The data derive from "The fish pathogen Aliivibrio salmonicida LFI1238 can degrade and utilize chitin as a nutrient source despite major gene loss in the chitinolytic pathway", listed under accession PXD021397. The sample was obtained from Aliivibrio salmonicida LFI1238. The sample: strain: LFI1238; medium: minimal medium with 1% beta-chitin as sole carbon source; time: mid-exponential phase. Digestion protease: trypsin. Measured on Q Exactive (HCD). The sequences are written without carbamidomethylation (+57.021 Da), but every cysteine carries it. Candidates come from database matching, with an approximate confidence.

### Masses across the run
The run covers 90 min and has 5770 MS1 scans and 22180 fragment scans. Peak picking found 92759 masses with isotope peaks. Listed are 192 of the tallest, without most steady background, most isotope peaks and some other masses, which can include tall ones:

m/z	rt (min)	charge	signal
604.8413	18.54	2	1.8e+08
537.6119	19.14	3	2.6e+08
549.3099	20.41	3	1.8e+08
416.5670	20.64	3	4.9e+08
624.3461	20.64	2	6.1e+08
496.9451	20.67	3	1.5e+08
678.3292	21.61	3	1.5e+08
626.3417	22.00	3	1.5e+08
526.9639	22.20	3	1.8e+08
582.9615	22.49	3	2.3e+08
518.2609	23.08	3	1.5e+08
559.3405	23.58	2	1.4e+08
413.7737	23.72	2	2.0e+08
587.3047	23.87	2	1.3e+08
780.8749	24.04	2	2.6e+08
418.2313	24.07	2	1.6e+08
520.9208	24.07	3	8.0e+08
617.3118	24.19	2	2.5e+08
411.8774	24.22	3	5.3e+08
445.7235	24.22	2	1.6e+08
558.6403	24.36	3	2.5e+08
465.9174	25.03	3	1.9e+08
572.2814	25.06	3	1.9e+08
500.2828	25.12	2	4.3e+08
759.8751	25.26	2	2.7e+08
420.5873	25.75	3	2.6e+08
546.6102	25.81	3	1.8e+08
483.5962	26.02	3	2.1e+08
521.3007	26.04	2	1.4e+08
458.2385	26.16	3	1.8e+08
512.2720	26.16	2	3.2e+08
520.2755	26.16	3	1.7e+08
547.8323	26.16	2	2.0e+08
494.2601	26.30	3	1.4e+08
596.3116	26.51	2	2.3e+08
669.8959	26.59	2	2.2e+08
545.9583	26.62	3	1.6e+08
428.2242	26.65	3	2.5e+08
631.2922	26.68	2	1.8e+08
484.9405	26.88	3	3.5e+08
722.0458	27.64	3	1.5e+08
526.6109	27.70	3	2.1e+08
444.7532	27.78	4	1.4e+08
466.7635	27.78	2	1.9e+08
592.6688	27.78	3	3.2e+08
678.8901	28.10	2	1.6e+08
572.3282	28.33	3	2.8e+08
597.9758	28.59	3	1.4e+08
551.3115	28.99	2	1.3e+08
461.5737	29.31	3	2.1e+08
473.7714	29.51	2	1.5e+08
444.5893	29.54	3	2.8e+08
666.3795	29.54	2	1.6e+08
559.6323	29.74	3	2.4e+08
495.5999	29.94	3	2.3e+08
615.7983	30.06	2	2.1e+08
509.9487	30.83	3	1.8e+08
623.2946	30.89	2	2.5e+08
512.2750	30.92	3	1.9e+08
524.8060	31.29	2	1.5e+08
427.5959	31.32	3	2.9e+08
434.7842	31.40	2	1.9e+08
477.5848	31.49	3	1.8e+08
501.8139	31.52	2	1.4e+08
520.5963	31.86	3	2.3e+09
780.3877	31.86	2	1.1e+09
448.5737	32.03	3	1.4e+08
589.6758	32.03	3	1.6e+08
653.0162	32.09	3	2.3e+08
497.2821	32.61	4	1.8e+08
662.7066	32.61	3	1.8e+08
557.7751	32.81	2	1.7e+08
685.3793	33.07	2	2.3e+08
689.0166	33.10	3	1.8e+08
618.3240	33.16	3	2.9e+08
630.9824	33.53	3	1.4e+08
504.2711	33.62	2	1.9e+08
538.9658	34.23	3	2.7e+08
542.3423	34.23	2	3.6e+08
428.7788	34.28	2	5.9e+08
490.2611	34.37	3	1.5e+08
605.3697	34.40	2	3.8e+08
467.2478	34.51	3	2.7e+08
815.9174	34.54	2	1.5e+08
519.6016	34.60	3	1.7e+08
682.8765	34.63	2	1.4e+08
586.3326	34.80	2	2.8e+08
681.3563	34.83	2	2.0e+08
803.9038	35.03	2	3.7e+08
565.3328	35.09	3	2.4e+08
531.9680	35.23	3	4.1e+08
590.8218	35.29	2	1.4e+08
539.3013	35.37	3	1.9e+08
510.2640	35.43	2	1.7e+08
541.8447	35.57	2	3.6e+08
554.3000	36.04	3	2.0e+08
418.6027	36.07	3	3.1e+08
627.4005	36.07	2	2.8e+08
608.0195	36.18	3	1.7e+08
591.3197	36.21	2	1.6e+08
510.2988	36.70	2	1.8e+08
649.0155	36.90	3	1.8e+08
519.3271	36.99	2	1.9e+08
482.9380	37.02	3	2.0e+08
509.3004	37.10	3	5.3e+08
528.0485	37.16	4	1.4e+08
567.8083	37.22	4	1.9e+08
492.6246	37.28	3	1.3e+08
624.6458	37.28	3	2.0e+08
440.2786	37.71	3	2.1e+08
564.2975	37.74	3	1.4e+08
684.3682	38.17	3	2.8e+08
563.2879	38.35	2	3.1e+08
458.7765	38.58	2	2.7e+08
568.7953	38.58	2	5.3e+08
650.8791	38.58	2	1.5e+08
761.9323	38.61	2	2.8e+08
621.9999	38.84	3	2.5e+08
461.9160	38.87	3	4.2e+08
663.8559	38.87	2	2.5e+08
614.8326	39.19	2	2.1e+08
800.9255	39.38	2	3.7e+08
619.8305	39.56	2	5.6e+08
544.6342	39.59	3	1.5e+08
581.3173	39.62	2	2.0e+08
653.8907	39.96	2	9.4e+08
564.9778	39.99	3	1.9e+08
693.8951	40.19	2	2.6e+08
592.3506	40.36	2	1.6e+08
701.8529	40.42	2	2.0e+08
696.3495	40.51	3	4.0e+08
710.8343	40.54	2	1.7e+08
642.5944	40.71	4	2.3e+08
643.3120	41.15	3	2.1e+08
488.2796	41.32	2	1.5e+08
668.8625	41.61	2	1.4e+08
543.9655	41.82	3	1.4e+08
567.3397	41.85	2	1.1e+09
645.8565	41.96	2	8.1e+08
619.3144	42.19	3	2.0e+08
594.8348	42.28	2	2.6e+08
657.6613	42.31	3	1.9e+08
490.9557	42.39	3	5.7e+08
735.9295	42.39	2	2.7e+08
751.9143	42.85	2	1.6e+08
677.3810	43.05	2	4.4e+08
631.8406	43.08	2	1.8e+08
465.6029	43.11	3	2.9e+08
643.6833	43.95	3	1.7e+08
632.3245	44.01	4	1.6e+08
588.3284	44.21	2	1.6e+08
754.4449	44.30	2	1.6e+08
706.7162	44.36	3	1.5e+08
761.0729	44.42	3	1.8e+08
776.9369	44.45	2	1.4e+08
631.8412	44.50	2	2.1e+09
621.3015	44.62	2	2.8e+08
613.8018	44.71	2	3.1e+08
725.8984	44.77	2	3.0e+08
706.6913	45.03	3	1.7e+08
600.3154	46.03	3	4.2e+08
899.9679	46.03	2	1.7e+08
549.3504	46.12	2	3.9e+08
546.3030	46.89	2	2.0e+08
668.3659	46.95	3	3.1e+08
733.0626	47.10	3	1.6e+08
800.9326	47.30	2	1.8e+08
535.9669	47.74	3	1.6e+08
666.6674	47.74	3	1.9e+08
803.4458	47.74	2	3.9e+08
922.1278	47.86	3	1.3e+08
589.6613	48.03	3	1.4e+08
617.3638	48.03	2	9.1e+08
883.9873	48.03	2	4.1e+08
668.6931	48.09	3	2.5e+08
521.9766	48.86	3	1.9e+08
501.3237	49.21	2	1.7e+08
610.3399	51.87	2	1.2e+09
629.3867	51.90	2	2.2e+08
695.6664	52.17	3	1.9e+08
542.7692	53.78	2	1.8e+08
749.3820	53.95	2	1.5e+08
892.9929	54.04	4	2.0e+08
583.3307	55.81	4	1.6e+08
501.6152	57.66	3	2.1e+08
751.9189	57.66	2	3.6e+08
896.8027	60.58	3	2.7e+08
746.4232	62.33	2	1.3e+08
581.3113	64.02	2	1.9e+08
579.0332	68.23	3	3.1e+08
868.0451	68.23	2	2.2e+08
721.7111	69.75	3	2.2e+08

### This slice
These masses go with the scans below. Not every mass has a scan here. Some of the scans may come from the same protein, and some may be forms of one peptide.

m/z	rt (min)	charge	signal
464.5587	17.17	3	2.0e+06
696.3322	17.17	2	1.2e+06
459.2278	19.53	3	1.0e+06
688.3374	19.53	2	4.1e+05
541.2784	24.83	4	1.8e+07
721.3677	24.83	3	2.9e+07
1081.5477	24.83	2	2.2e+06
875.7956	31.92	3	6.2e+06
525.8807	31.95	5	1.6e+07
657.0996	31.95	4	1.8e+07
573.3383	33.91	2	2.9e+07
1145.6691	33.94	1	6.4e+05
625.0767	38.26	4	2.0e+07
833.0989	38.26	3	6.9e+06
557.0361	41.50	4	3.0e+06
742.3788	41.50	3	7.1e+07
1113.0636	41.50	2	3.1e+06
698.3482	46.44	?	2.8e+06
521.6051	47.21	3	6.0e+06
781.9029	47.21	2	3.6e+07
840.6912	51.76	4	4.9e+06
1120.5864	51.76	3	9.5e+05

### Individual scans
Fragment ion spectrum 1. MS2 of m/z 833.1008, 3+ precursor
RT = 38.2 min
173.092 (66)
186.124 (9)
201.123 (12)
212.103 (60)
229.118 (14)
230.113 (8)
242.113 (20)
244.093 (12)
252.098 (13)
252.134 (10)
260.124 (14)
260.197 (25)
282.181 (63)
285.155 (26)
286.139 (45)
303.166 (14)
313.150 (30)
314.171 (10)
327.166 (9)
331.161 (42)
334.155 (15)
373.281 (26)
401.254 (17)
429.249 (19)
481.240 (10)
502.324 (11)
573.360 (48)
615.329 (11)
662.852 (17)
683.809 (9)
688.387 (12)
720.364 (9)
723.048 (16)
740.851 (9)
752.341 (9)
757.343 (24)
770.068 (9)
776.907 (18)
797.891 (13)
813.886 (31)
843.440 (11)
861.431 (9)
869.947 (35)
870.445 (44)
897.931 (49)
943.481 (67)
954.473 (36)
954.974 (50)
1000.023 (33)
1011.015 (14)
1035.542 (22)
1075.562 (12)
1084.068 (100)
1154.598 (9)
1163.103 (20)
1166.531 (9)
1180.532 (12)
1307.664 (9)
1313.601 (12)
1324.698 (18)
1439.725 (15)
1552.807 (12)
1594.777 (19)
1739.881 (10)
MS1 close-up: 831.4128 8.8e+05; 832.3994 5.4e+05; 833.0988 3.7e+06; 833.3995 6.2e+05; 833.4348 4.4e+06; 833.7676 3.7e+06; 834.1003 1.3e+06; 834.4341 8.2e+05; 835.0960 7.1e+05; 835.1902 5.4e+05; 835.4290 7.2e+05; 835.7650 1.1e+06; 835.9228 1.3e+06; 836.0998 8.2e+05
Assigned peaks: 260.197 (y2 +IK) | 373.281 (y3 +L) | 502.324 (y4 +E) | 573.360 (y5 +A) | 688.387 (y6 +D) | 1324.698 (y11) | 662.852 (y11++) | 1439.725 (y12 +D) | 720.364 (y12++) | 1552.807 (y13 +L) | 776.907 (y13++) | 869.947 (y14++ +W) | 943.481 (y15++ +F) | 1000.023 (y16++ +I) | 1035.542 (y17++ +A) | 1084.068 (y18++ +P) | 1163.103 (y20++ +GT) | 173.092 (b2 +AT) | 230.113 (b3 +G) | 331.161 (b4 +T) | 1307.664 (y11-NH3) | 861.431 (y14-NH3++) | 1075.562 (y18-NH3++) | 1154.598 (y20-NH3++) | 212.103 (b3-H2O) | 313.150 (b4-H2O) | 481.240 (b6-H2O) | 303.166 (a4) | 201.123 (int(LD-CO)) | 229.118 (int(LD)) | 242.113 (int(TGT-H2O)) | 260.124 (int(TGT)) | 282.181 (int(PAI)) | 314.171 (int(AEL)) | 327.166 (int(GTPA)) | 334.155 (int(FW)) | 429.249 (int(PAIF)) | 615.329 (int(PAIFW)) | 870.445 (y14++ isotope)
Match: ATGTPAIFWLDTNRQHDAELIK [secure]
From: Isocitrate dehydrogenase [NADP] (icd, B6EIM0)

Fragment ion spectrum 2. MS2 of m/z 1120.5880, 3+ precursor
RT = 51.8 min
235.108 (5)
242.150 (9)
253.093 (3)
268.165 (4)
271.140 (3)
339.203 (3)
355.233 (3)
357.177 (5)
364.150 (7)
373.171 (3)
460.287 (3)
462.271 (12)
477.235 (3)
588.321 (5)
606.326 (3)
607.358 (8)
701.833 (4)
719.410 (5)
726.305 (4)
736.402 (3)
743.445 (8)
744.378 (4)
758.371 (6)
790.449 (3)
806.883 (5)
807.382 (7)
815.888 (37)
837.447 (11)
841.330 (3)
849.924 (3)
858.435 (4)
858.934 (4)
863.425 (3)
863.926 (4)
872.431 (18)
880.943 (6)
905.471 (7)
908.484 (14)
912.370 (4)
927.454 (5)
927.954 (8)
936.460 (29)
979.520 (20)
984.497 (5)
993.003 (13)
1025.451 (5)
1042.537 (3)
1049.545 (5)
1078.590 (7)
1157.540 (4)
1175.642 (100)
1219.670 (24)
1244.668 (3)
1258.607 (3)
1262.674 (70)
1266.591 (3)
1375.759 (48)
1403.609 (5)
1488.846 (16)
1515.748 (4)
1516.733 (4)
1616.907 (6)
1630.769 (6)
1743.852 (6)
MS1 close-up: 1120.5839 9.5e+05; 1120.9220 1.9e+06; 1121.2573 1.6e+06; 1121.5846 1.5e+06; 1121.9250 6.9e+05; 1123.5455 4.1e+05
Assigned peaks: 460.287 (y4) | 607.358 (y5 +F) | 736.402 (y6 +E) | 837.447 (y7 +T) | 908.484 (y8 +A) | 979.520 (y9 +A) | 1078.590 (y10 +V) | 1175.642 (y11 +P) | 588.321 (y11++) | 1262.674 (y12 +S) | 1375.759 (y13 +L) | 1488.846 (y14 +I) | 1616.907 (y15 +Q) | 606.326 (b5) | 719.410 (b6 +L) | 790.449 (b7 +A) | 905.471 (b8 +D) | 1042.537 (b9 +H) | 1258.607 (b11 +DT) | 701.833 (b13++ +SG) | 1515.748 (b14 +L) | 758.371 (b14++) | 1630.769 (b15 +D) | 815.888 (b15++) | 1743.852 (b16 +I) | 872.431 (b16++) | 936.460 (b17++ +Q) | 993.003 (b18++ +I) | 1049.545 (b19++ +L) | 1244.668 (y12-H2O) | 806.883 (b15-H2O++) | 807.382 (b15-NH3++) | 863.425 (b16-H2O++) | 863.926 (b16-NH3++) | 927.454 (b17-H2O++) | 927.954 (b17-NH3++) | 984.497 (b18-NH3++) | 242.150 (int(IQ)) | 253.093 (int(DH)) | 268.165 (int(PVA)) | 339.203 (int(PVAA)) | 355.233 (int(IQI)) | 357.177 (int(DIQ)) | 373.171 (int(SGLD))
Match: KVNTYLADHDTSGLDIQILSPVAATEFTLAR [secure]
From: Isocitrate dehydrogenase [NADP] (icd, B6EIM0)

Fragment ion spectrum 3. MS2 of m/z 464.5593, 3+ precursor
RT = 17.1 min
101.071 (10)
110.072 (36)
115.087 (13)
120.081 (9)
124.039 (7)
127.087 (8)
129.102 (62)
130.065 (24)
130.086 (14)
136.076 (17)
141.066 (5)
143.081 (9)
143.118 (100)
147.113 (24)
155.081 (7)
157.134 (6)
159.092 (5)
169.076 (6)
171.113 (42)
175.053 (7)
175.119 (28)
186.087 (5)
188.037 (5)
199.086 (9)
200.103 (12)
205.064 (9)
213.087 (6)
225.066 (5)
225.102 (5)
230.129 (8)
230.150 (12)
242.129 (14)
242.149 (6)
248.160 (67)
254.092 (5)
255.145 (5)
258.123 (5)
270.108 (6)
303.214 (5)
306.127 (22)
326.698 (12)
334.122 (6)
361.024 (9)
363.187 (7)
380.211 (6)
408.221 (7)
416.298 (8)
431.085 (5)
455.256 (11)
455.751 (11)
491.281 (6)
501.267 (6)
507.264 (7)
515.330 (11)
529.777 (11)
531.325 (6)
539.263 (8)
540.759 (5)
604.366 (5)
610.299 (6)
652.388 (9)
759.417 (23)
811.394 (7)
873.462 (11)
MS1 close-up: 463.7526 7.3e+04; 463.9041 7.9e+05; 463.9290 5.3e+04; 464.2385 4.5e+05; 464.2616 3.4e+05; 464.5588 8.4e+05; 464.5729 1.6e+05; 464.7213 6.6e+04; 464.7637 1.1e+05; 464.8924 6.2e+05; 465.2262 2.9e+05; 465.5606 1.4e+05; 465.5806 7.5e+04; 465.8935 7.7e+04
Assigned peaks: 147.113 (y1 +K) | 248.160 (y2 +T) | 363.187 (y3 +D) | 491.281 (y4 +K) | 604.366 (y5 +L) | 501.267 (y9++) | 529.777 (y10++ +G) | 334.122 (b2 +M(ox)W) | 129.102 (y1-H2O) | 130.086 (y1-NH3) | 230.150 (y2-H2O) | 306.127 (a2) | 270.108 (int(GPD)) | 101.071 (Imm-Q) | 159.092 (Imm-W)
Match: M(ox)WGPDGQLKDTK [secure]
From: Isocitrate dehydrogenase [NADP] (icd, B6EIM0)

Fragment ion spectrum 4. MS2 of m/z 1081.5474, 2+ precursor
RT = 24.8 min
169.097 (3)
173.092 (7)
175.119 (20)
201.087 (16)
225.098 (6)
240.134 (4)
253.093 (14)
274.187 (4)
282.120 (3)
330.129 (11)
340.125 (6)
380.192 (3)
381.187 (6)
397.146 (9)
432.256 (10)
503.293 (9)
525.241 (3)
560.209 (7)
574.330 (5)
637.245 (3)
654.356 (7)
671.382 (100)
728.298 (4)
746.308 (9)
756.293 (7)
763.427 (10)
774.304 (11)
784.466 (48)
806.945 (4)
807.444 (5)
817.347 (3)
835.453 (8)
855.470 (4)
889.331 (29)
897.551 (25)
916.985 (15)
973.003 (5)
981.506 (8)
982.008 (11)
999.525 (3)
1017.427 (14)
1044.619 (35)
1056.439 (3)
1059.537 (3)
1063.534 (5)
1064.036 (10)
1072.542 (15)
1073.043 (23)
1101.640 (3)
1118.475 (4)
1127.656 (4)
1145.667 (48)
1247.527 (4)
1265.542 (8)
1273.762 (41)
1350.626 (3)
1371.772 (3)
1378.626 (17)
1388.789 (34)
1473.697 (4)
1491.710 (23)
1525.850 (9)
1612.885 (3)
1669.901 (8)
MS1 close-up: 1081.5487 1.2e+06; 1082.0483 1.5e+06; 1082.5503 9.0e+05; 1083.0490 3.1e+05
Assigned peaks: 175.119 (y1 +R) | 274.187 (y2 +V) | 432.256 (y4 +GT) | 503.293 (y5 +A) | 574.330 (y6 +A) | 671.382 (y7 +P) | 784.466 (y8 +L) | 897.551 (y9 +I) | 1044.619 (y10 +F) | 1145.667 (y11 +T) | 1273.762 (y12 +K) | 1388.789 (y13 +D) | 1525.850 (y14 +H) | 763.427 (y14++) | 1612.885 (y15 +S) | 806.945 (y15++) | 1669.901 (y16 +G) | 835.453 (y16++) | 916.985 (y17++ +Y) | 981.506 (y18++ +E) | 201.087 (b2 +AE) | 330.129 (b3 +E) | 637.245 (b6 +YGS) | 774.304 (b7 +H) | 889.331 (b8 +D) | 1017.427 (b9 +K) | 1118.475 (b10 +T) | 1265.542 (b11 +F) | 1378.626 (b12 +I) | 1491.710 (b13 +L) | 654.356 (y7-NH3) | 1127.656 (y11-H2O) | 1371.772 (y13-NH3) | 756.293 (b7-H2O) | 1247.527 (b11-H2O) | 1473.697 (b13-H2O) | 173.092 (a2) | 746.308 (a7) | 1350.626 (a12) | 1072.542 (precursor-H2O++) | 1073.043 (precursor-NH3++) | 169.097 (int(PA)) | 225.098 (int(SH)) | 240.134 (int(PAA)) | 253.093 (int(HD)) | 282.120 (int(GSH)) | 340.125 (int(SHD)) | 381.187 (int(HDK)) | 397.146 (int(GSHD)) | 807.444 (y15++ isotope) | 982.008 (y18++ isotope)
Match: AEEYGSHDKTFILPAAGTVR [secure]
From: Isocitrate dehydrogenase [NADP] (icd, B6EIM0)

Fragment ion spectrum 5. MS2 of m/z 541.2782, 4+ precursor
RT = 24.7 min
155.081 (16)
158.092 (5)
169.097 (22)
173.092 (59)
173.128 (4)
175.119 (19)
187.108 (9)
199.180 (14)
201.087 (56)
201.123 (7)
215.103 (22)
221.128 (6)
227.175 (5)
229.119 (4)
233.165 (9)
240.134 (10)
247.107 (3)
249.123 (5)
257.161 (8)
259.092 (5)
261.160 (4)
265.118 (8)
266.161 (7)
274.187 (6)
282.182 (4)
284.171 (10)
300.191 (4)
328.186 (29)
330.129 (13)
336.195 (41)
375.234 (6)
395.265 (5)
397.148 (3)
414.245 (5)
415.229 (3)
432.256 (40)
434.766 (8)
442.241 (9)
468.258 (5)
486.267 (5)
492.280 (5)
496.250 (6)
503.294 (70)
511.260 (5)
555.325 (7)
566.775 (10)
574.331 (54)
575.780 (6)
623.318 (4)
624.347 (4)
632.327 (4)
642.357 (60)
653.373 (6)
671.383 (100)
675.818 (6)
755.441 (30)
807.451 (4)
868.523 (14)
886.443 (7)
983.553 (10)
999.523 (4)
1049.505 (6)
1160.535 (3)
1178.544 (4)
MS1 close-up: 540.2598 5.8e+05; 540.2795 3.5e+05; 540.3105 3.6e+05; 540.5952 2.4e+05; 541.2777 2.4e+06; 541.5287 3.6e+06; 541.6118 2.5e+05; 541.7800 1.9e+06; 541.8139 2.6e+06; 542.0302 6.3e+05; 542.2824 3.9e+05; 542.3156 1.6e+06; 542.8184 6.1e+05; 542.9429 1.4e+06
The same neutral mass as scan 4, at another charge and at about the same time. The peaks in common include scan 4's b2, b3, y1, y2, y4, y5, y6 and y7.
Assigned peaks: 175.119 (y1 +R) | 274.187 (y2 +V) | 375.234 (y3 +T) | 432.256 (y4 +G) | 503.294 (y5 +A) | 574.331 (y6 +A) | 671.383 (y7 +P) | 336.195 (y7++) | 201.087 (b2 +AE) | 330.129 (b3 +E) | 158.092 (y1-NH3) | 257.161 (y2-NH3) | 414.245 (y4-H2O) | 415.229 (y4-NH3) | 486.267 (y5-NH3) | 653.373 (y7-H2O) | 173.092 (a2) | 169.097 (int(PA)) | 173.128 (int(TV-CO)) | 199.180 (int(IL-CO)) | 201.123 (int(TV)) | 221.128 (int(TF-CO)) | 227.175 (int(IL)) | 233.165 (int(FI-CO)) | 240.134 (int(PAA)) | 249.123 (int(TF)) | 259.092 (int(EE)) | 261.160 (int(FI)) | 282.182 (int(LPA)) | 395.265 (int(ILPA)) | 397.148 (int(GSHD))
Match: AEEYGSHDKTFILPAAGTVR [probable]
From: Isocitrate dehydrogenase [NADP] (icd, B6EIM0)

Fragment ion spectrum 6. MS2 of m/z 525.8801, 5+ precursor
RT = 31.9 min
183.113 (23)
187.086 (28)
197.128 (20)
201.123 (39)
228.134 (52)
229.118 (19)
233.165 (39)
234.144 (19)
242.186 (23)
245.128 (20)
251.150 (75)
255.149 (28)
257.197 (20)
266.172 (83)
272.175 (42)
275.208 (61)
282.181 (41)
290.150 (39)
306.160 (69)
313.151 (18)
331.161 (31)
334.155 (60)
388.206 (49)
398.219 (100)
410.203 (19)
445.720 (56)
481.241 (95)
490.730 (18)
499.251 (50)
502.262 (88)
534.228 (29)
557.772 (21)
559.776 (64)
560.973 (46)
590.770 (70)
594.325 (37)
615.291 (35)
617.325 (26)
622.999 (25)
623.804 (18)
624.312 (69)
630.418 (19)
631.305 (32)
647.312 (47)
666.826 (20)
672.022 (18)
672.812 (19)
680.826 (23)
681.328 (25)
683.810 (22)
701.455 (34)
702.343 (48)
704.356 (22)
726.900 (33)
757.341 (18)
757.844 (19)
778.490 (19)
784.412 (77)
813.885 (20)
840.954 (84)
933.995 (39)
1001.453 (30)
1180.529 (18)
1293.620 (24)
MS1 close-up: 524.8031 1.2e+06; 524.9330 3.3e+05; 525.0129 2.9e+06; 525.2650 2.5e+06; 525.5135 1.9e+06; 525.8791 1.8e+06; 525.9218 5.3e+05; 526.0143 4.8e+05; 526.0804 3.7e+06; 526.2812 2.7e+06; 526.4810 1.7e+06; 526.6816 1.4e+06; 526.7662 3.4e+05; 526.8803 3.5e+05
Compared with scan 1, the neutral mass is about 128.08 Da heavier. The peaks in common include scan 1's b4. Moved by the same mass, divided by the ion's charge: scan 1's y4 to 630.418 (y5 here), y5 to 701.455 (y6 here), y11++ to 726.900 (y12++ here), y12++ to 784.412 (y13++ here), y13++ to 840.954 (y14++ here).
Assigned peaks: 275.208 (y2 +KK) | 630.418 (y5 +ELI) | 701.455 (y6 +A) | 726.900 (y12++) | 784.412 (y13++ +D) | 840.954 (y14++ +L) | 560.973 (y14+++) | 933.995 (y15++ +W) | 622.999 (y15+++) | 672.022 (y16+++ +F) | 331.161 (b4) | 499.251 (b6 +PA) | 257.197 (y2-H2O) | 313.151 (b4-H2O) | 410.203 (b5-H2O) | 481.241 (b6-H2O) | 594.325 (b7-H2O) | 282.181 (int(PAI))
Match: ATGTPAIFWLDTNRQHDAELIKK [probable]
From: Isocitrate dehydrogenase [NADP] (icd, B6EIM0)

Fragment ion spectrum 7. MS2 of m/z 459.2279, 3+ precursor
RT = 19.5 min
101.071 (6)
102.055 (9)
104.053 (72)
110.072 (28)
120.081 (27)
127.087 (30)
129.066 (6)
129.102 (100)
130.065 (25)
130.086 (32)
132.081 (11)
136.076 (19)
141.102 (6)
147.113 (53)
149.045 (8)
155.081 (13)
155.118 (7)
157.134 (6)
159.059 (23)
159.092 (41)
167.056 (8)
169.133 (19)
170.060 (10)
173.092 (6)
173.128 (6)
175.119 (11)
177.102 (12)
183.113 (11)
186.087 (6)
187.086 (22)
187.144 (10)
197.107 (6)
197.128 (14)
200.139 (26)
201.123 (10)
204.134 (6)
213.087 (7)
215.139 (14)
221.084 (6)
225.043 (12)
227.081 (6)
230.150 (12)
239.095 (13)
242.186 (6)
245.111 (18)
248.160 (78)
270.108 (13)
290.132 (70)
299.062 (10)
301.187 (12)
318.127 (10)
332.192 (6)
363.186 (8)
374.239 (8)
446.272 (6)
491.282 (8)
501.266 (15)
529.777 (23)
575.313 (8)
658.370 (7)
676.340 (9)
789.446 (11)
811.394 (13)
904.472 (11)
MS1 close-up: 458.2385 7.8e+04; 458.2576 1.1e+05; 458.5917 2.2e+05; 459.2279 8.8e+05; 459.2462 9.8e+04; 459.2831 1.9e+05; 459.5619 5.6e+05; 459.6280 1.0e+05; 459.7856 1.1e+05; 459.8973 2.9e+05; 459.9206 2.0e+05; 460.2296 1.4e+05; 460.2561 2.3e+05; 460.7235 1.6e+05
Compared with scan 3, the neutral mass is about 15.99 Da lighter. Shared peaks include that scan's y1, y2, y3, y4, y9++ and y10++. Shifted by that mass: that scan's b2 to 318.127.
Assigned peaks: 147.113 (y1 +K) | 248.160 (y2 +T) | 363.186 (y3 +D) | 491.282 (y4 +K) | 789.446 (y7 +GQL) | 904.472 (y8 +D) | 501.266 (y9++ +P) | 529.777 (y10++ +G) | 318.127 (b2 +MW) | 129.102 (y1-H2O) | 130.086 (y1-NH3) | 230.150 (y2-H2O) | 173.092 (y3-H2O++) | 290.132 (a2) | 127.087 (int(GP-CO)) | 155.081 (int(GP)) | 186.087 (int(GQ)) | 213.087 (int(PD)) | 242.186 (int(LK)) | 270.108 (int(GPD)) | 101.071 (Imm-Q) | 104.053 (Imm-M) | 159.092 (Imm-W)
Match: MWGPDGQLKDTK [secure]
From: Isocitrate dehydrogenase [NADP] (icd, B6EIM0)

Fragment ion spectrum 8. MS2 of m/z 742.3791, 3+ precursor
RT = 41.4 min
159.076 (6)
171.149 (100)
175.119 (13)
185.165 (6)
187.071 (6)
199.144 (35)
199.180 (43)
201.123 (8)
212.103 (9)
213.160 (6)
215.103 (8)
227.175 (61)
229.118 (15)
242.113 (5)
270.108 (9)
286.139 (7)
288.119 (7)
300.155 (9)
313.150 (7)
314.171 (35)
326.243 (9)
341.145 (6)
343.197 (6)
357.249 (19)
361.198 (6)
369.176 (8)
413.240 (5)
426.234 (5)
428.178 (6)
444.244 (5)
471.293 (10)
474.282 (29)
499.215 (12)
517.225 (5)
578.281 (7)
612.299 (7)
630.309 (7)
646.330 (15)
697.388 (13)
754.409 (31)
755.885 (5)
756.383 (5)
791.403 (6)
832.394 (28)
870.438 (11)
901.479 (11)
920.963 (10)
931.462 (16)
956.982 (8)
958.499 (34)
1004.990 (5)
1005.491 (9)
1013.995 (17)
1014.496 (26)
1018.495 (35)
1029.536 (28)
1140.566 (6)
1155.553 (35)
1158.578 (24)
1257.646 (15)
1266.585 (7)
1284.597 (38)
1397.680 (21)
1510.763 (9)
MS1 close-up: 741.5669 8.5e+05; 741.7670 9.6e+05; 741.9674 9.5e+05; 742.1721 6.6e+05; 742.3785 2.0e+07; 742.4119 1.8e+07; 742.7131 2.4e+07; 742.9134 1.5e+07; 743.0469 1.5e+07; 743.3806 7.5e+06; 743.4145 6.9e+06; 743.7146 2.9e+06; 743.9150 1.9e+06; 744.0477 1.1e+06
Assigned peaks: 175.119 (y1 +R) | 361.198 (y2 +W) | 474.282 (y3 +I) | 646.330 (y5 +GD) | 832.394 (y7 +GE) | 931.462 (y8 +V) | 1018.495 (y9 +S) | 1155.553 (y10 +H) | 578.281 (y10++) | 1284.597 (y11 +E) | 1397.680 (y12 +I) | 1510.763 (y13 +L) | 755.885 (y13++) | 791.403 (y14++ +A) | 870.438 (y16++ +GT) | 920.963 (y17++ +T) | 1013.995 (y19++ +DA) | 199.144 (b2 +VV) | 314.171 (b3 +D) | 1266.585 (y11-H2O) | 1004.990 (y19-H2O++) | 171.149 (a2) | 159.076 (int(TG)) | 187.071 (int(DA)) | 201.123 (int(DI-CO)) | 215.103 (int(VD)) | 229.118 (int(DI)) | 270.108 (int(DAT-H2O)) | 286.139 (int(VDA)) | 288.119 (int(DAT)) | 343.197 (int(GTAL)) | 756.383 (y13++ isotope) | 1005.491 (y19-H2O++ isotope) | 1014.496 (y19++ isotope)
Match: VVDATGTALIEHSVGEGDIWR [secure]
From: Isocitrate dehydrogenase [NADP] (icd, B6EIM0)
Another precursor seems to contribute: LLVEAGFGPENPLK (2+), giving 227.175 (b2) | 326.243 (b3) | 357.249 (y3) | 471.293 (y4) | 697.388 (y6) | 754.409 (y7) | 901.479 (y8) | 958.499 (y9) | 1029.536 (y10) | 1158.578 (y11) | 1257.646 (y12)

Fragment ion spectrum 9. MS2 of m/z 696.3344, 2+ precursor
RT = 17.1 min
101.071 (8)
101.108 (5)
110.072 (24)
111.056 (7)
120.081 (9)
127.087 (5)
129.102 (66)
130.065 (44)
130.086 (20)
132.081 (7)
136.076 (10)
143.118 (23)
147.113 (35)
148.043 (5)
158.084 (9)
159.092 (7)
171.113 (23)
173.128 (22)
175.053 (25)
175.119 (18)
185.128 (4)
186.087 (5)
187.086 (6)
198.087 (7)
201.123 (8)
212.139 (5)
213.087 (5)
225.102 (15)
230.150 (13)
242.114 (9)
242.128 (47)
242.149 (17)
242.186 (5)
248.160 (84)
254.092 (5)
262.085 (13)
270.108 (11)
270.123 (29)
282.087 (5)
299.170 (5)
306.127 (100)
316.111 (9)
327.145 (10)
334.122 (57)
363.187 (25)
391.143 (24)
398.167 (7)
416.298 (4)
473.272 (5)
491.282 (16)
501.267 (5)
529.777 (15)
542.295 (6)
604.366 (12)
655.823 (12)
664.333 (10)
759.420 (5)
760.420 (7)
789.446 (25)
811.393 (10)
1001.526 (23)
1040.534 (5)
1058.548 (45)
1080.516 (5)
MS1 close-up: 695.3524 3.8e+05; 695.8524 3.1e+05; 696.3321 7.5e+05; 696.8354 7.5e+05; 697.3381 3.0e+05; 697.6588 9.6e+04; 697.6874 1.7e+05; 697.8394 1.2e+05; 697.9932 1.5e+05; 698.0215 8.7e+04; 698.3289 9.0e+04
The same neutral mass as scan 3, at another charge and at about the same time. Recurring here: that scan's b2, y1, y2, y3, y4, y5, y9++ and y10++.
Assigned peaks: 147.113 (y1 +K) | 248.160 (y2 +T) | 363.187 (y3 +D) | 491.282 (y4 +K) | 604.366 (y5 +L) | 789.446 (y7 +GQ) | 1001.526 (y9 +PD) | 501.267 (y9++) | 1058.548 (y10 +G) | 529.777 (y10++) | 334.122 (b2 +M(ox)W) | 391.143 (b3 +G) | 129.102 (y1-H2O) | 130.086 (y1-NH3) | 230.150 (y2-H2O) | 473.272 (y4-H2O) | 1040.534 (y10-H2O) | 270.123 (b2-CH4SO) | 316.111 (b2-H2O) | 327.145 (b3-CH4SO) | 1080.516 (b10-CH4SO) | 306.127 (a2) | 664.333 (precursor-CH4SO++) | 186.087 (int(GQ)) | 213.087 (int(PD)) | 242.149 (int(QL)) | 242.186 (int(LK)) | 270.108 (int(GPD)) | 299.170 (int(GQL)) | 398.167 (int(PDGQ)) | 101.071 (Imm-Q) | 101.108 (Imm-K) | 159.092 (Imm-W)
Match: M(ox)WGPDGQLKDTK [secure]
From: Isocitrate dehydrogenase [NADP] (icd, B6EIM0)

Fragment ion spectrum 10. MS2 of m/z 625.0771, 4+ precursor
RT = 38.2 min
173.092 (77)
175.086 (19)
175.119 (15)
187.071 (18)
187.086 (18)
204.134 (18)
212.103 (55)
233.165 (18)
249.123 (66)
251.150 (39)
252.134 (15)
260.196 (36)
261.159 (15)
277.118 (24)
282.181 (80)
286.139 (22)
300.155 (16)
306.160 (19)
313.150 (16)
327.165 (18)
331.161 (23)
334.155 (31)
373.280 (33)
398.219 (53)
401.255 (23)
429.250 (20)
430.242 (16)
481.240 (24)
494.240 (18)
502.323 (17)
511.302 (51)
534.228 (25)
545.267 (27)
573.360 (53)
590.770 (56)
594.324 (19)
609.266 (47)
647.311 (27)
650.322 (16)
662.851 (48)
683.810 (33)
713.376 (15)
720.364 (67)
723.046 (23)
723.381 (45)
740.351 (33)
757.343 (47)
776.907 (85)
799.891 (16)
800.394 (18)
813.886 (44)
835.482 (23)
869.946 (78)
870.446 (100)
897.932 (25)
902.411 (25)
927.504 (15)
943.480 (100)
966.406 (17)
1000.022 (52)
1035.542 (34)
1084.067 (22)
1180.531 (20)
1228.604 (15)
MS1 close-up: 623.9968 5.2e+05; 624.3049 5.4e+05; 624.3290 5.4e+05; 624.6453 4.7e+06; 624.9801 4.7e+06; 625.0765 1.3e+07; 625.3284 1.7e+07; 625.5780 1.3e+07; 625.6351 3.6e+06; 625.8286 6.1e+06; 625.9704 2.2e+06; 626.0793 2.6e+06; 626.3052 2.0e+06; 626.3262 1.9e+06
The same neutral mass as scan 1, in a different charge state and at about the same time. Shared peaks include that scan's y11++, y12++, y13++, y14++, y15++, y16++, y17++ and y18++.
Assigned peaks: 260.196 (y2 +IK) | 373.280 (y3 +L) | 502.323 (y4 +E) | 573.360 (y5 +A) | 662.851 (y11++) | 720.364 (y12++ +D) | 776.907 (y13++ +L) | 869.946 (y14++ +W) | 943.480 (y15++ +F) | 1000.022 (y16++ +I) | 1035.542 (y17++ +A) | 1084.067 (y18++ +P) | 723.046 (y18+++) | 173.092 (b2 +AT) | 331.161 (b4 +GT) | 212.103 (b3-H2O) | 313.150 (b4-H2O) | 481.240 (b6-H2O) | 594.324 (b7-H2O) | 282.181 (int(PAI)) | 327.165 (int(GTPA)) | 429.250 (int(PAIF)) | 723.381 (y18+++ isotope) | 870.446 (y14++ isotope)
Match: ATGTPAIFWLDTNRQHDAELIK [secure]
From: Isocitrate dehydrogenase [NADP] (icd, B6EIM0)
Another precursor seems to contribute: IHFIIPGGAGGGWDM(ox)TAR (3+), giving 175.119 (y1) | 251.150 (b2) | 398.219 (b3) | 494.240 (y4) | 511.302 (b4) | 609.266 (y5) | 835.482 (b8) | 966.406 (y9)

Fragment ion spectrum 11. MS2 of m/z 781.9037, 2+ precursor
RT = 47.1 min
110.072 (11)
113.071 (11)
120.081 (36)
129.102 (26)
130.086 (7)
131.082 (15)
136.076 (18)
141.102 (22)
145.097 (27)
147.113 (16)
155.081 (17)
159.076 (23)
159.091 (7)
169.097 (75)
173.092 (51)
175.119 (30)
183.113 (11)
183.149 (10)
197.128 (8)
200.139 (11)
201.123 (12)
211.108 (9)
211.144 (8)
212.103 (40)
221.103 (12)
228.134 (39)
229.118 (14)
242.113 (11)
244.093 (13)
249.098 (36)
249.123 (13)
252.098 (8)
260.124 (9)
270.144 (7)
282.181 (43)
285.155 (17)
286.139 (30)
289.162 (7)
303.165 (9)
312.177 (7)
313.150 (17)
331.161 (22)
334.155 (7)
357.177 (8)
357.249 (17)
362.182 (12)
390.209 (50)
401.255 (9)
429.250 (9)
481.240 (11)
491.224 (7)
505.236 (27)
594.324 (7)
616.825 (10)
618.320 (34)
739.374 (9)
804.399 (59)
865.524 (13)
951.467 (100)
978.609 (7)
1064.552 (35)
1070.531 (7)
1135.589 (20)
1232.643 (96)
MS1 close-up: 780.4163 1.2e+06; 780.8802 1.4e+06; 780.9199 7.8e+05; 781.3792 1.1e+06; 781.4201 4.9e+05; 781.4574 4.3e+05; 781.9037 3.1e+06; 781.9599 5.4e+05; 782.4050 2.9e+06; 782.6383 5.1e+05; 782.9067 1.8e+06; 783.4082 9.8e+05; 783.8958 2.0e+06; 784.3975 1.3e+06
Compared with scan 10, this peptide measures about 934.49 Da lighter. The peaks in common include that scan's b2 and b4. Shifted by that mass, divided by the ion's charge: that scan's y18++ to 616.825 (y10++ here).
Assigned peaks: 175.119 (y1 +R) | 289.162 (y2 +N) | 390.209 (y3 +T) | 505.236 (y4 +D) | 618.320 (y5 +L) | 804.399 (y6 +W) | 951.467 (y7 +F) | 1064.552 (y8 +I) | 1135.589 (y9 +A) | 1232.643 (y10 +P) | 616.825 (y10++) | 173.092 (b2 +AT) | 331.161 (b4 +GT) | 155.081 (b2-H2O) | 212.103 (b3-H2O) | 313.150 (b4-H2O) | 481.240 (b6-H2O) | 594.324 (b7-H2O) | 145.097 (a2) | 303.165 (a4) | 131.082 (int(TG-CO)) | 141.102 (int(PA-CO)) | 159.076 (int(TG)) | 169.097 (int(PA)) | 201.123 (int(LD-CO)) | 229.118 (int(LD)) | 242.113 (int(TGT-H2O)) | 260.124 (int(TGT)) | 270.144 (int(TPA)) | 282.181 (int(PAI)) | 334.155 (int(FW)) | 357.177 (int(TGTP)) | 429.250 (int(PAIF)) | 120.081 (Imm-F) | 159.091 (Imm-W)
Match: ATGTPAIFWLDTNR [secure]
From: Isocitrate dehydrogenase [NADP] (icd, B6EIM0)

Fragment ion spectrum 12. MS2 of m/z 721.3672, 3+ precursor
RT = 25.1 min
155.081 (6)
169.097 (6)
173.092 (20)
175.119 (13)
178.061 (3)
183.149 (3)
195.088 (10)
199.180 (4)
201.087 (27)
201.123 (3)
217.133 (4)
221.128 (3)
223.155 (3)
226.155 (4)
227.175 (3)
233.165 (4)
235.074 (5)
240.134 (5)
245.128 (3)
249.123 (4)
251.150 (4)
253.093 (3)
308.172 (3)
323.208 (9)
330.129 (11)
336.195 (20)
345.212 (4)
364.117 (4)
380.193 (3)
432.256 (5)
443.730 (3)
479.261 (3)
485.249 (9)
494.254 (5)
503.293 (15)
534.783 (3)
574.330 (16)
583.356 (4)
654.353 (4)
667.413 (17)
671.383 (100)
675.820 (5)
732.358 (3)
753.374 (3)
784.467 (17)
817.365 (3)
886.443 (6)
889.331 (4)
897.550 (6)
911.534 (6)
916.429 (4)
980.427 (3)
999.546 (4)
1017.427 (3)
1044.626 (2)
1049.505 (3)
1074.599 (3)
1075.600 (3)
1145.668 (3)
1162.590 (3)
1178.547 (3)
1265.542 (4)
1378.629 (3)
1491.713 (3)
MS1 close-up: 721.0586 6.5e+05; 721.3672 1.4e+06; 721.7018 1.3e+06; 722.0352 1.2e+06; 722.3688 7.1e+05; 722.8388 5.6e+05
Same neutral mass as scan 4, at another charge and at about the same time. The peaks in common include that scan's y4, y5, y6, y7, y8, y9, y10 and y11.
Assigned peaks: 175.119 (y1 +R) | 432.256 (y4 +GTV) | 503.293 (y5 +A) | 574.330 (y6 +A) | 671.383 (y7 +P) | 336.195 (y7++) | 784.467 (y8 +L) | 897.550 (y9 +I) | 1044.626 (y10 +F) | 1145.668 (y11 +T) | 201.087 (b2 +AE) | 330.129 (b3 +E) | 889.331 (b8) | 1017.427 (b9 +K) | 1265.542 (b11 +TF) | 1378.629 (b12 +I) | 1491.713 (b13 +L) | 654.353 (y7-NH3) | 173.092 (a2) | 169.097 (int(PA)) | 199.180 (int(IL-CO)) | 201.123 (int(TV)) | 221.128 (int(TF-CO)) | 227.175 (int(IL)) | 240.134 (int(PAA)) | 249.123 (int(TF)) | 253.093 (int(HD))
Match: AEEYGSHDKTFILPAAGTVR [secure]
From: Isocitrate dehydrogenase [NADP] (icd, B6EIM0)

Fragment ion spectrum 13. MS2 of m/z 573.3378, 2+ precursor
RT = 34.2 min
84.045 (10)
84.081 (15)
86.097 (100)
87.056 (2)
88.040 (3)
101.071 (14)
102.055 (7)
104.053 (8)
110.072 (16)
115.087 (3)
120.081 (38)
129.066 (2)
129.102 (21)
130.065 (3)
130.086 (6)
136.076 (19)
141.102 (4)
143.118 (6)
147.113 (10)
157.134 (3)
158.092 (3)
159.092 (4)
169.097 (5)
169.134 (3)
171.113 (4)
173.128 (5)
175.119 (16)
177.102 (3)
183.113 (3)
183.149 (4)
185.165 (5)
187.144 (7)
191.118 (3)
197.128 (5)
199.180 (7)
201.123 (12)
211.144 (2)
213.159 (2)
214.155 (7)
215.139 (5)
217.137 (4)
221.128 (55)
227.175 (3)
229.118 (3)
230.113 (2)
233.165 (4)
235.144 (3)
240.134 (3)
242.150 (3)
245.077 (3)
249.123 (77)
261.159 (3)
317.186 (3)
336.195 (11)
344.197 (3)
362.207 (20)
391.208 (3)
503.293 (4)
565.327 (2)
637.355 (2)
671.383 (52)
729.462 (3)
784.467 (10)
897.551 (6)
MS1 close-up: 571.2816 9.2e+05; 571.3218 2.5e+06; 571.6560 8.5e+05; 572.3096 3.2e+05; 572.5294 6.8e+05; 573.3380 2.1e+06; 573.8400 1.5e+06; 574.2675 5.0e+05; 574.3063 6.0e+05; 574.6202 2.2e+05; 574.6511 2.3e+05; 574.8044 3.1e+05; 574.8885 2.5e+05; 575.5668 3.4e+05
Against scan 12, the neutral mass is about 1016.42 Da lighter. The peaks in common include scan 12's y1, y5, y7, y7++, y8 and y9. Moved by the same mass: that scan's b11 to 249.123 (b2 here), b12 to 362.207 (b3 here).
Assigned peaks: 175.119 (y1 +R) | 503.293 (y5) | 671.383 (y7 +PA) | 336.195 (y7++) | 784.467 (y8 +L) | 897.551 (y9 +I) | 249.123 (b2 +TF) | 362.207 (b3 +I) | 158.092 (y1-NH3) | 344.197 (b3-H2O) | 221.128 (a2) | 101.071 (int(AG-CO)) | 129.066 (int(AG)) | 141.102 (int(PA-CO)) | 169.097 (int(PA)) | 173.128 (int(TV-CO)) | 183.113 (int(TV-H2O)) | 183.149 (int(LP-CO)) | 199.180 (int(IL-CO)) | 201.123 (int(TV)) | 211.144 (int(LP)) | 227.175 (int(IL)) | 230.113 (int(AGT)) | 233.165 (int(FI-CO)) | 240.134 (int(PAA)) | 261.159 (int(FI)) | 86.097 (Imm-L/I) | 120.081 (Imm-F)
Match: TFILPAAGTVR [secure]
From: Isocitrate dehydrogenase [NADP] (icd, B6EIM0)

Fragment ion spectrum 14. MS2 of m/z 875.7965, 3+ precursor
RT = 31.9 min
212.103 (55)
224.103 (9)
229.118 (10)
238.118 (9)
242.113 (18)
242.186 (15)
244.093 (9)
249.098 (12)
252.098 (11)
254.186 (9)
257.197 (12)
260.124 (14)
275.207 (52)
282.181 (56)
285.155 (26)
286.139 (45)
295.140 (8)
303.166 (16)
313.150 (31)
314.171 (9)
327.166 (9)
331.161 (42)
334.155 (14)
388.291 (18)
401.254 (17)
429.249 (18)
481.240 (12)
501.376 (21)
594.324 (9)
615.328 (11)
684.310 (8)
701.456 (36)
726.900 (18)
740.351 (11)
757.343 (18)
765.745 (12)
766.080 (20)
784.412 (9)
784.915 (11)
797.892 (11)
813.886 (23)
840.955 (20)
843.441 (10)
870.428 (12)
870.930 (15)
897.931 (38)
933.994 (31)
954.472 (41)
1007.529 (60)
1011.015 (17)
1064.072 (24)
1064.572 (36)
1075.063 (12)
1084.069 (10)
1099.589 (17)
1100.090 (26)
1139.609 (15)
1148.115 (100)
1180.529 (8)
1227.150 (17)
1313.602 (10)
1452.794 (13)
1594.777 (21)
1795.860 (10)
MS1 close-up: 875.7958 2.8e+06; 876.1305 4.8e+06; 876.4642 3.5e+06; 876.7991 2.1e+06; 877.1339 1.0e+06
The same neutral mass as scan 6, at another charge and at about the same time. The peaks in common include scan 6's b4, y2, y6, y12++, y13++, y14++ and y15++.
Assigned peaks: 275.207 (y2 +KK) | 388.291 (y3 +I) | 501.376 (y4 +L) | 701.456 (y6 +AE) | 1452.794 (y12) | 726.900 (y12++) | 784.412 (y13++ +D) | 840.955 (y14++ +L) | 933.994 (y15++ +W) | 1007.529 (y16++ +F) | 1064.072 (y17++ +I) | 1099.589 (y18++ +A) | 1148.115 (y19++ +P) | 1227.150 (y21++ +GT) | 331.161 (b4) | 257.197 (y2-H2O) | 1064.572 (y9-NH3) | 1139.609 (y19-NH3++) | 212.103 (b3-H2O) | 313.150 (b4-H2O) | 481.240 (b6-H2O) | 594.324 (b7-H2O) | 303.166 (a4) | 229.118 (int(LD)) | 242.113 (int(TGT-H2O)) | 242.186 (int(IK)) | 260.124 (int(TGT)) | 282.181 (int(PAI)) | 314.171 (int(AEL)) | 327.166 (int(GTPA)) | 334.155 (int(FW)) | 429.249 (int(PAIF)) | 615.328 (int(PAIFW)) | 784.915 (y13++ isotope) | 1100.090 (y18++ isotope)
Match: ATGTPAIFWLDTNRQHDAELIKK [secure]
From: Isocitrate dehydrogenase [NADP] (icd, B6EIM0)

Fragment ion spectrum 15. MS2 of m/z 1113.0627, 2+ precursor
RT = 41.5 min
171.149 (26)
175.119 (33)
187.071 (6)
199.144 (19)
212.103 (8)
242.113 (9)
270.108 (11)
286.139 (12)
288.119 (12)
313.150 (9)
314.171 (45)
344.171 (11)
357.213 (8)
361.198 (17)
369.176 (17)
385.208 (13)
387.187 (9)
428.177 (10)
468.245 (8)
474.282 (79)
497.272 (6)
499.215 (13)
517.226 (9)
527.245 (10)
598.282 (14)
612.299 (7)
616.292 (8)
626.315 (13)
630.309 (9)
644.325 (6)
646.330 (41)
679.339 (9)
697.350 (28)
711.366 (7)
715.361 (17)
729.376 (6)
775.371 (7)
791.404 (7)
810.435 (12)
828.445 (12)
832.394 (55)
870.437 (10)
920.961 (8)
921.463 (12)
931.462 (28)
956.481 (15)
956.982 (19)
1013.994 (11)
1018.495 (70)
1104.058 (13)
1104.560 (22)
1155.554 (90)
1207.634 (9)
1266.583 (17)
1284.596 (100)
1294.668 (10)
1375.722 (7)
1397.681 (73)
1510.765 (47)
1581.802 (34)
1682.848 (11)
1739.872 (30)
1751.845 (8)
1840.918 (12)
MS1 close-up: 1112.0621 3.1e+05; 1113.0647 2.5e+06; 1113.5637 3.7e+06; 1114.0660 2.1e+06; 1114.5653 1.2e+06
Same neutral mass as scan 8, at another charge and at about the same time. Recurring here: that scan's y10, y11, y12, y13, y14++, y16++, y17++ and y19++.
Assigned peaks: 175.119 (y1 +R) | 361.198 (y2 +W) | 474.282 (y3 +I) | 646.330 (y5 +GD) | 775.371 (y6 +E) | 832.394 (y7 +G) | 931.462 (y8 +V) | 1018.495 (y9 +S) | 1155.554 (y10 +H) | 1284.596 (y11 +E) | 1397.681 (y12 +I) | 1510.765 (y13 +L) | 1581.802 (y14 +A) | 791.404 (y14++) | 1682.848 (y15 +T) | 1739.872 (y16 +G) | 870.437 (y16++) | 1840.918 (y17 +T) | 920.961 (y17++) | 956.481 (y18++ +A) | 1013.994 (y19++ +D) | 199.144 (b2 +VV) | 314.171 (b3 +D) | 385.208 (b4 +A) | 644.325 (b7 +TGT) | 715.361 (b8 +A) | 828.445 (b9 +L) | 1207.634 (b12 +IEH) | 1294.668 (b13 +S) | 1751.845 (b18) | 344.171 (y2-NH3) | 1266.583 (y11-H2O) | 468.245 (b5-H2O) | 626.315 (b7-H2O) | 697.350 (b8-H2O) | 810.435 (b9-H2O) | 1375.722 (b14-H2O) | 171.149 (a2) | 357.213 (a4) | 1104.058 (precursor-H2O++) | 1104.560 (precursor-NH3++) | 187.071 (int(DA)) | 270.108 (int(DAT-H2O)) | 286.139 (int(VDA)) | 288.119 (int(DAT)) | 387.187 (int(VDAT)) | 921.463 (y17++ isotope) | 956.982 (y18++ isotope)
Match: VVDATGTALIEHSVGEGDIWR [secure]
From: Isocitrate dehydrogenase [NADP] (icd, B6EIM0)

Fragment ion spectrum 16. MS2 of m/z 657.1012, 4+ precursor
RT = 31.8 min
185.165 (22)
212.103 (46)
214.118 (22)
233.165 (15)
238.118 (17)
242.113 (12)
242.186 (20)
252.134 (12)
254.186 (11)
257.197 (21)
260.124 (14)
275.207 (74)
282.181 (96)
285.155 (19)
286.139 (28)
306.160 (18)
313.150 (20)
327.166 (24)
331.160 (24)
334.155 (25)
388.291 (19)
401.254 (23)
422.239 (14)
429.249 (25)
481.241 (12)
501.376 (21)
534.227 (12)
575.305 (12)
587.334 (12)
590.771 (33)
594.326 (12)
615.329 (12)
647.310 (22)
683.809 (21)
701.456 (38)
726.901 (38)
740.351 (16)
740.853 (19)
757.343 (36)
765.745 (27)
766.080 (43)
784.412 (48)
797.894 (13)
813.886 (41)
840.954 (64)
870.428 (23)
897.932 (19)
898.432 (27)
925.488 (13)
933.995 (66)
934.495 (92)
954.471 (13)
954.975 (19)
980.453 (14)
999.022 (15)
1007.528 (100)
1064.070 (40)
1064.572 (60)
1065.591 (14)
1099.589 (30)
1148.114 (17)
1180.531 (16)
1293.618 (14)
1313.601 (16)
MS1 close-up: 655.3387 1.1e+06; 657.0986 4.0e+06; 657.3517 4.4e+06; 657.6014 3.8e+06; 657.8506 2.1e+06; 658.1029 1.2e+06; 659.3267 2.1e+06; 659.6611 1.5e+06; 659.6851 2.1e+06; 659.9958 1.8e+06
The same neutral mass as scan 14, in a different charge state and at about the same time. The peaks in common include scan 14's y12++, y13++, y14++, y15++, y16++, y17++, y18++ and y19++.
Assigned peaks: 275.207 (y2 +KK) | 388.291 (y3 +I) | 501.376 (y4 +L) | 701.456 (y6 +AE) | 726.901 (y12++) | 784.412 (y13++ +D) | 840.954 (y14++ +L) | 933.995 (y15++ +W) | 1007.528 (y16++ +F) | 1064.070 (y17++ +I) | 1099.589 (y18++ +A) | 1148.114 (y19++ +P) | 765.745 (y19+++) | 331.160 (b4) | 257.197 (y2-H2O) | 1064.572 (y9-NH3) | 925.488 (y15-NH3++) | 999.022 (y16-NH3++) | 212.103 (b3-H2O) | 313.150 (b4-H2O) | 481.241 (b6-H2O) | 594.326 (b7-H2O) | 242.113 (int(TGT-H2O)) | 242.186 (int(IK)) | 260.124 (int(TGT)) | 282.181 (int(PAI)) | 306.160 (int(FW-CO)) | 327.166 (int(GTPA)) | 334.155 (int(FW)) | 429.249 (int(PAIF)) | 615.329 (int(PAIFW)) | 766.080 (y19+++ isotope) | 934.495 (y15++ isotope)
Match: ATGTPAIFWLDTNRQHDAELIKK [secure]
From: Isocitrate dehydrogenase [NADP] (icd, B6EIM0)

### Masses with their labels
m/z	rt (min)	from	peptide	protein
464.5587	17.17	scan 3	M(ox)WGPDGQLKDTK	icd
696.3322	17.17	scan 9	M(ox)WGPDGQLKDTK	icd
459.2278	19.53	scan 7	MWGPDGQLKDTK	icd
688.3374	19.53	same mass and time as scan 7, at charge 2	MWGPDGQLKDTK	icd
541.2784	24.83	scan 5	AEEYGSHDKTFILPAAGTVR	icd
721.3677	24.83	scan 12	AEEYGSHDKTFILPAAGTVR	icd
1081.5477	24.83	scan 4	AEEYGSHDKTFILPAAGTVR	icd
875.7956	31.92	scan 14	ATGTPAIFWLDTNRQHDAELIKK	icd
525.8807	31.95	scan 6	ATGTPAIFWLDTNRQHDAELIKK	icd
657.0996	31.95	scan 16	ATGTPAIFWLDTNRQHDAELIKK	icd
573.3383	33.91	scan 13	TFILPAAGTVR	icd
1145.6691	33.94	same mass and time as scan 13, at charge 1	TFILPAAGTVR	icd
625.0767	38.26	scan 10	ATGTPAIFWLDTNRQHDAELIK	icd
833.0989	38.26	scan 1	ATGTPAIFWLDTNRQHDAELIK	icd
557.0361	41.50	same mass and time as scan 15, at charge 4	VVDATGTALIEHSVGEGDIWR	icd
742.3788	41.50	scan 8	VVDATGTALIEHSVGEGDIWR	icd
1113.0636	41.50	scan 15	VVDATGTALIEHSVGEGDIWR	icd
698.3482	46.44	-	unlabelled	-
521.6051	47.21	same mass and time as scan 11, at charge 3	ATGTPAIFWLDTNR	icd
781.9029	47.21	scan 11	ATGTPAIFWLDTNR	icd
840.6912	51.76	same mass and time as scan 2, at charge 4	KVNTYLADHDTSGLDIQILSPVAATEFTLAR	icd
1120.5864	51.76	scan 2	KVNTYLADHDTSGLDIQILSPVAATEFTLAR	icd

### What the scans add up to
- Scans 1, 2, 3, 4, 5, 6, 7, 8, 9, 10, 11, 12, 13, 14, 15 and 16: 8 peptides of Isocitrate dehydrogenase [NADP] (icd, B6EIM0). These scans cover residues 365-376, 419-459 and 481-533 of its 742 residues.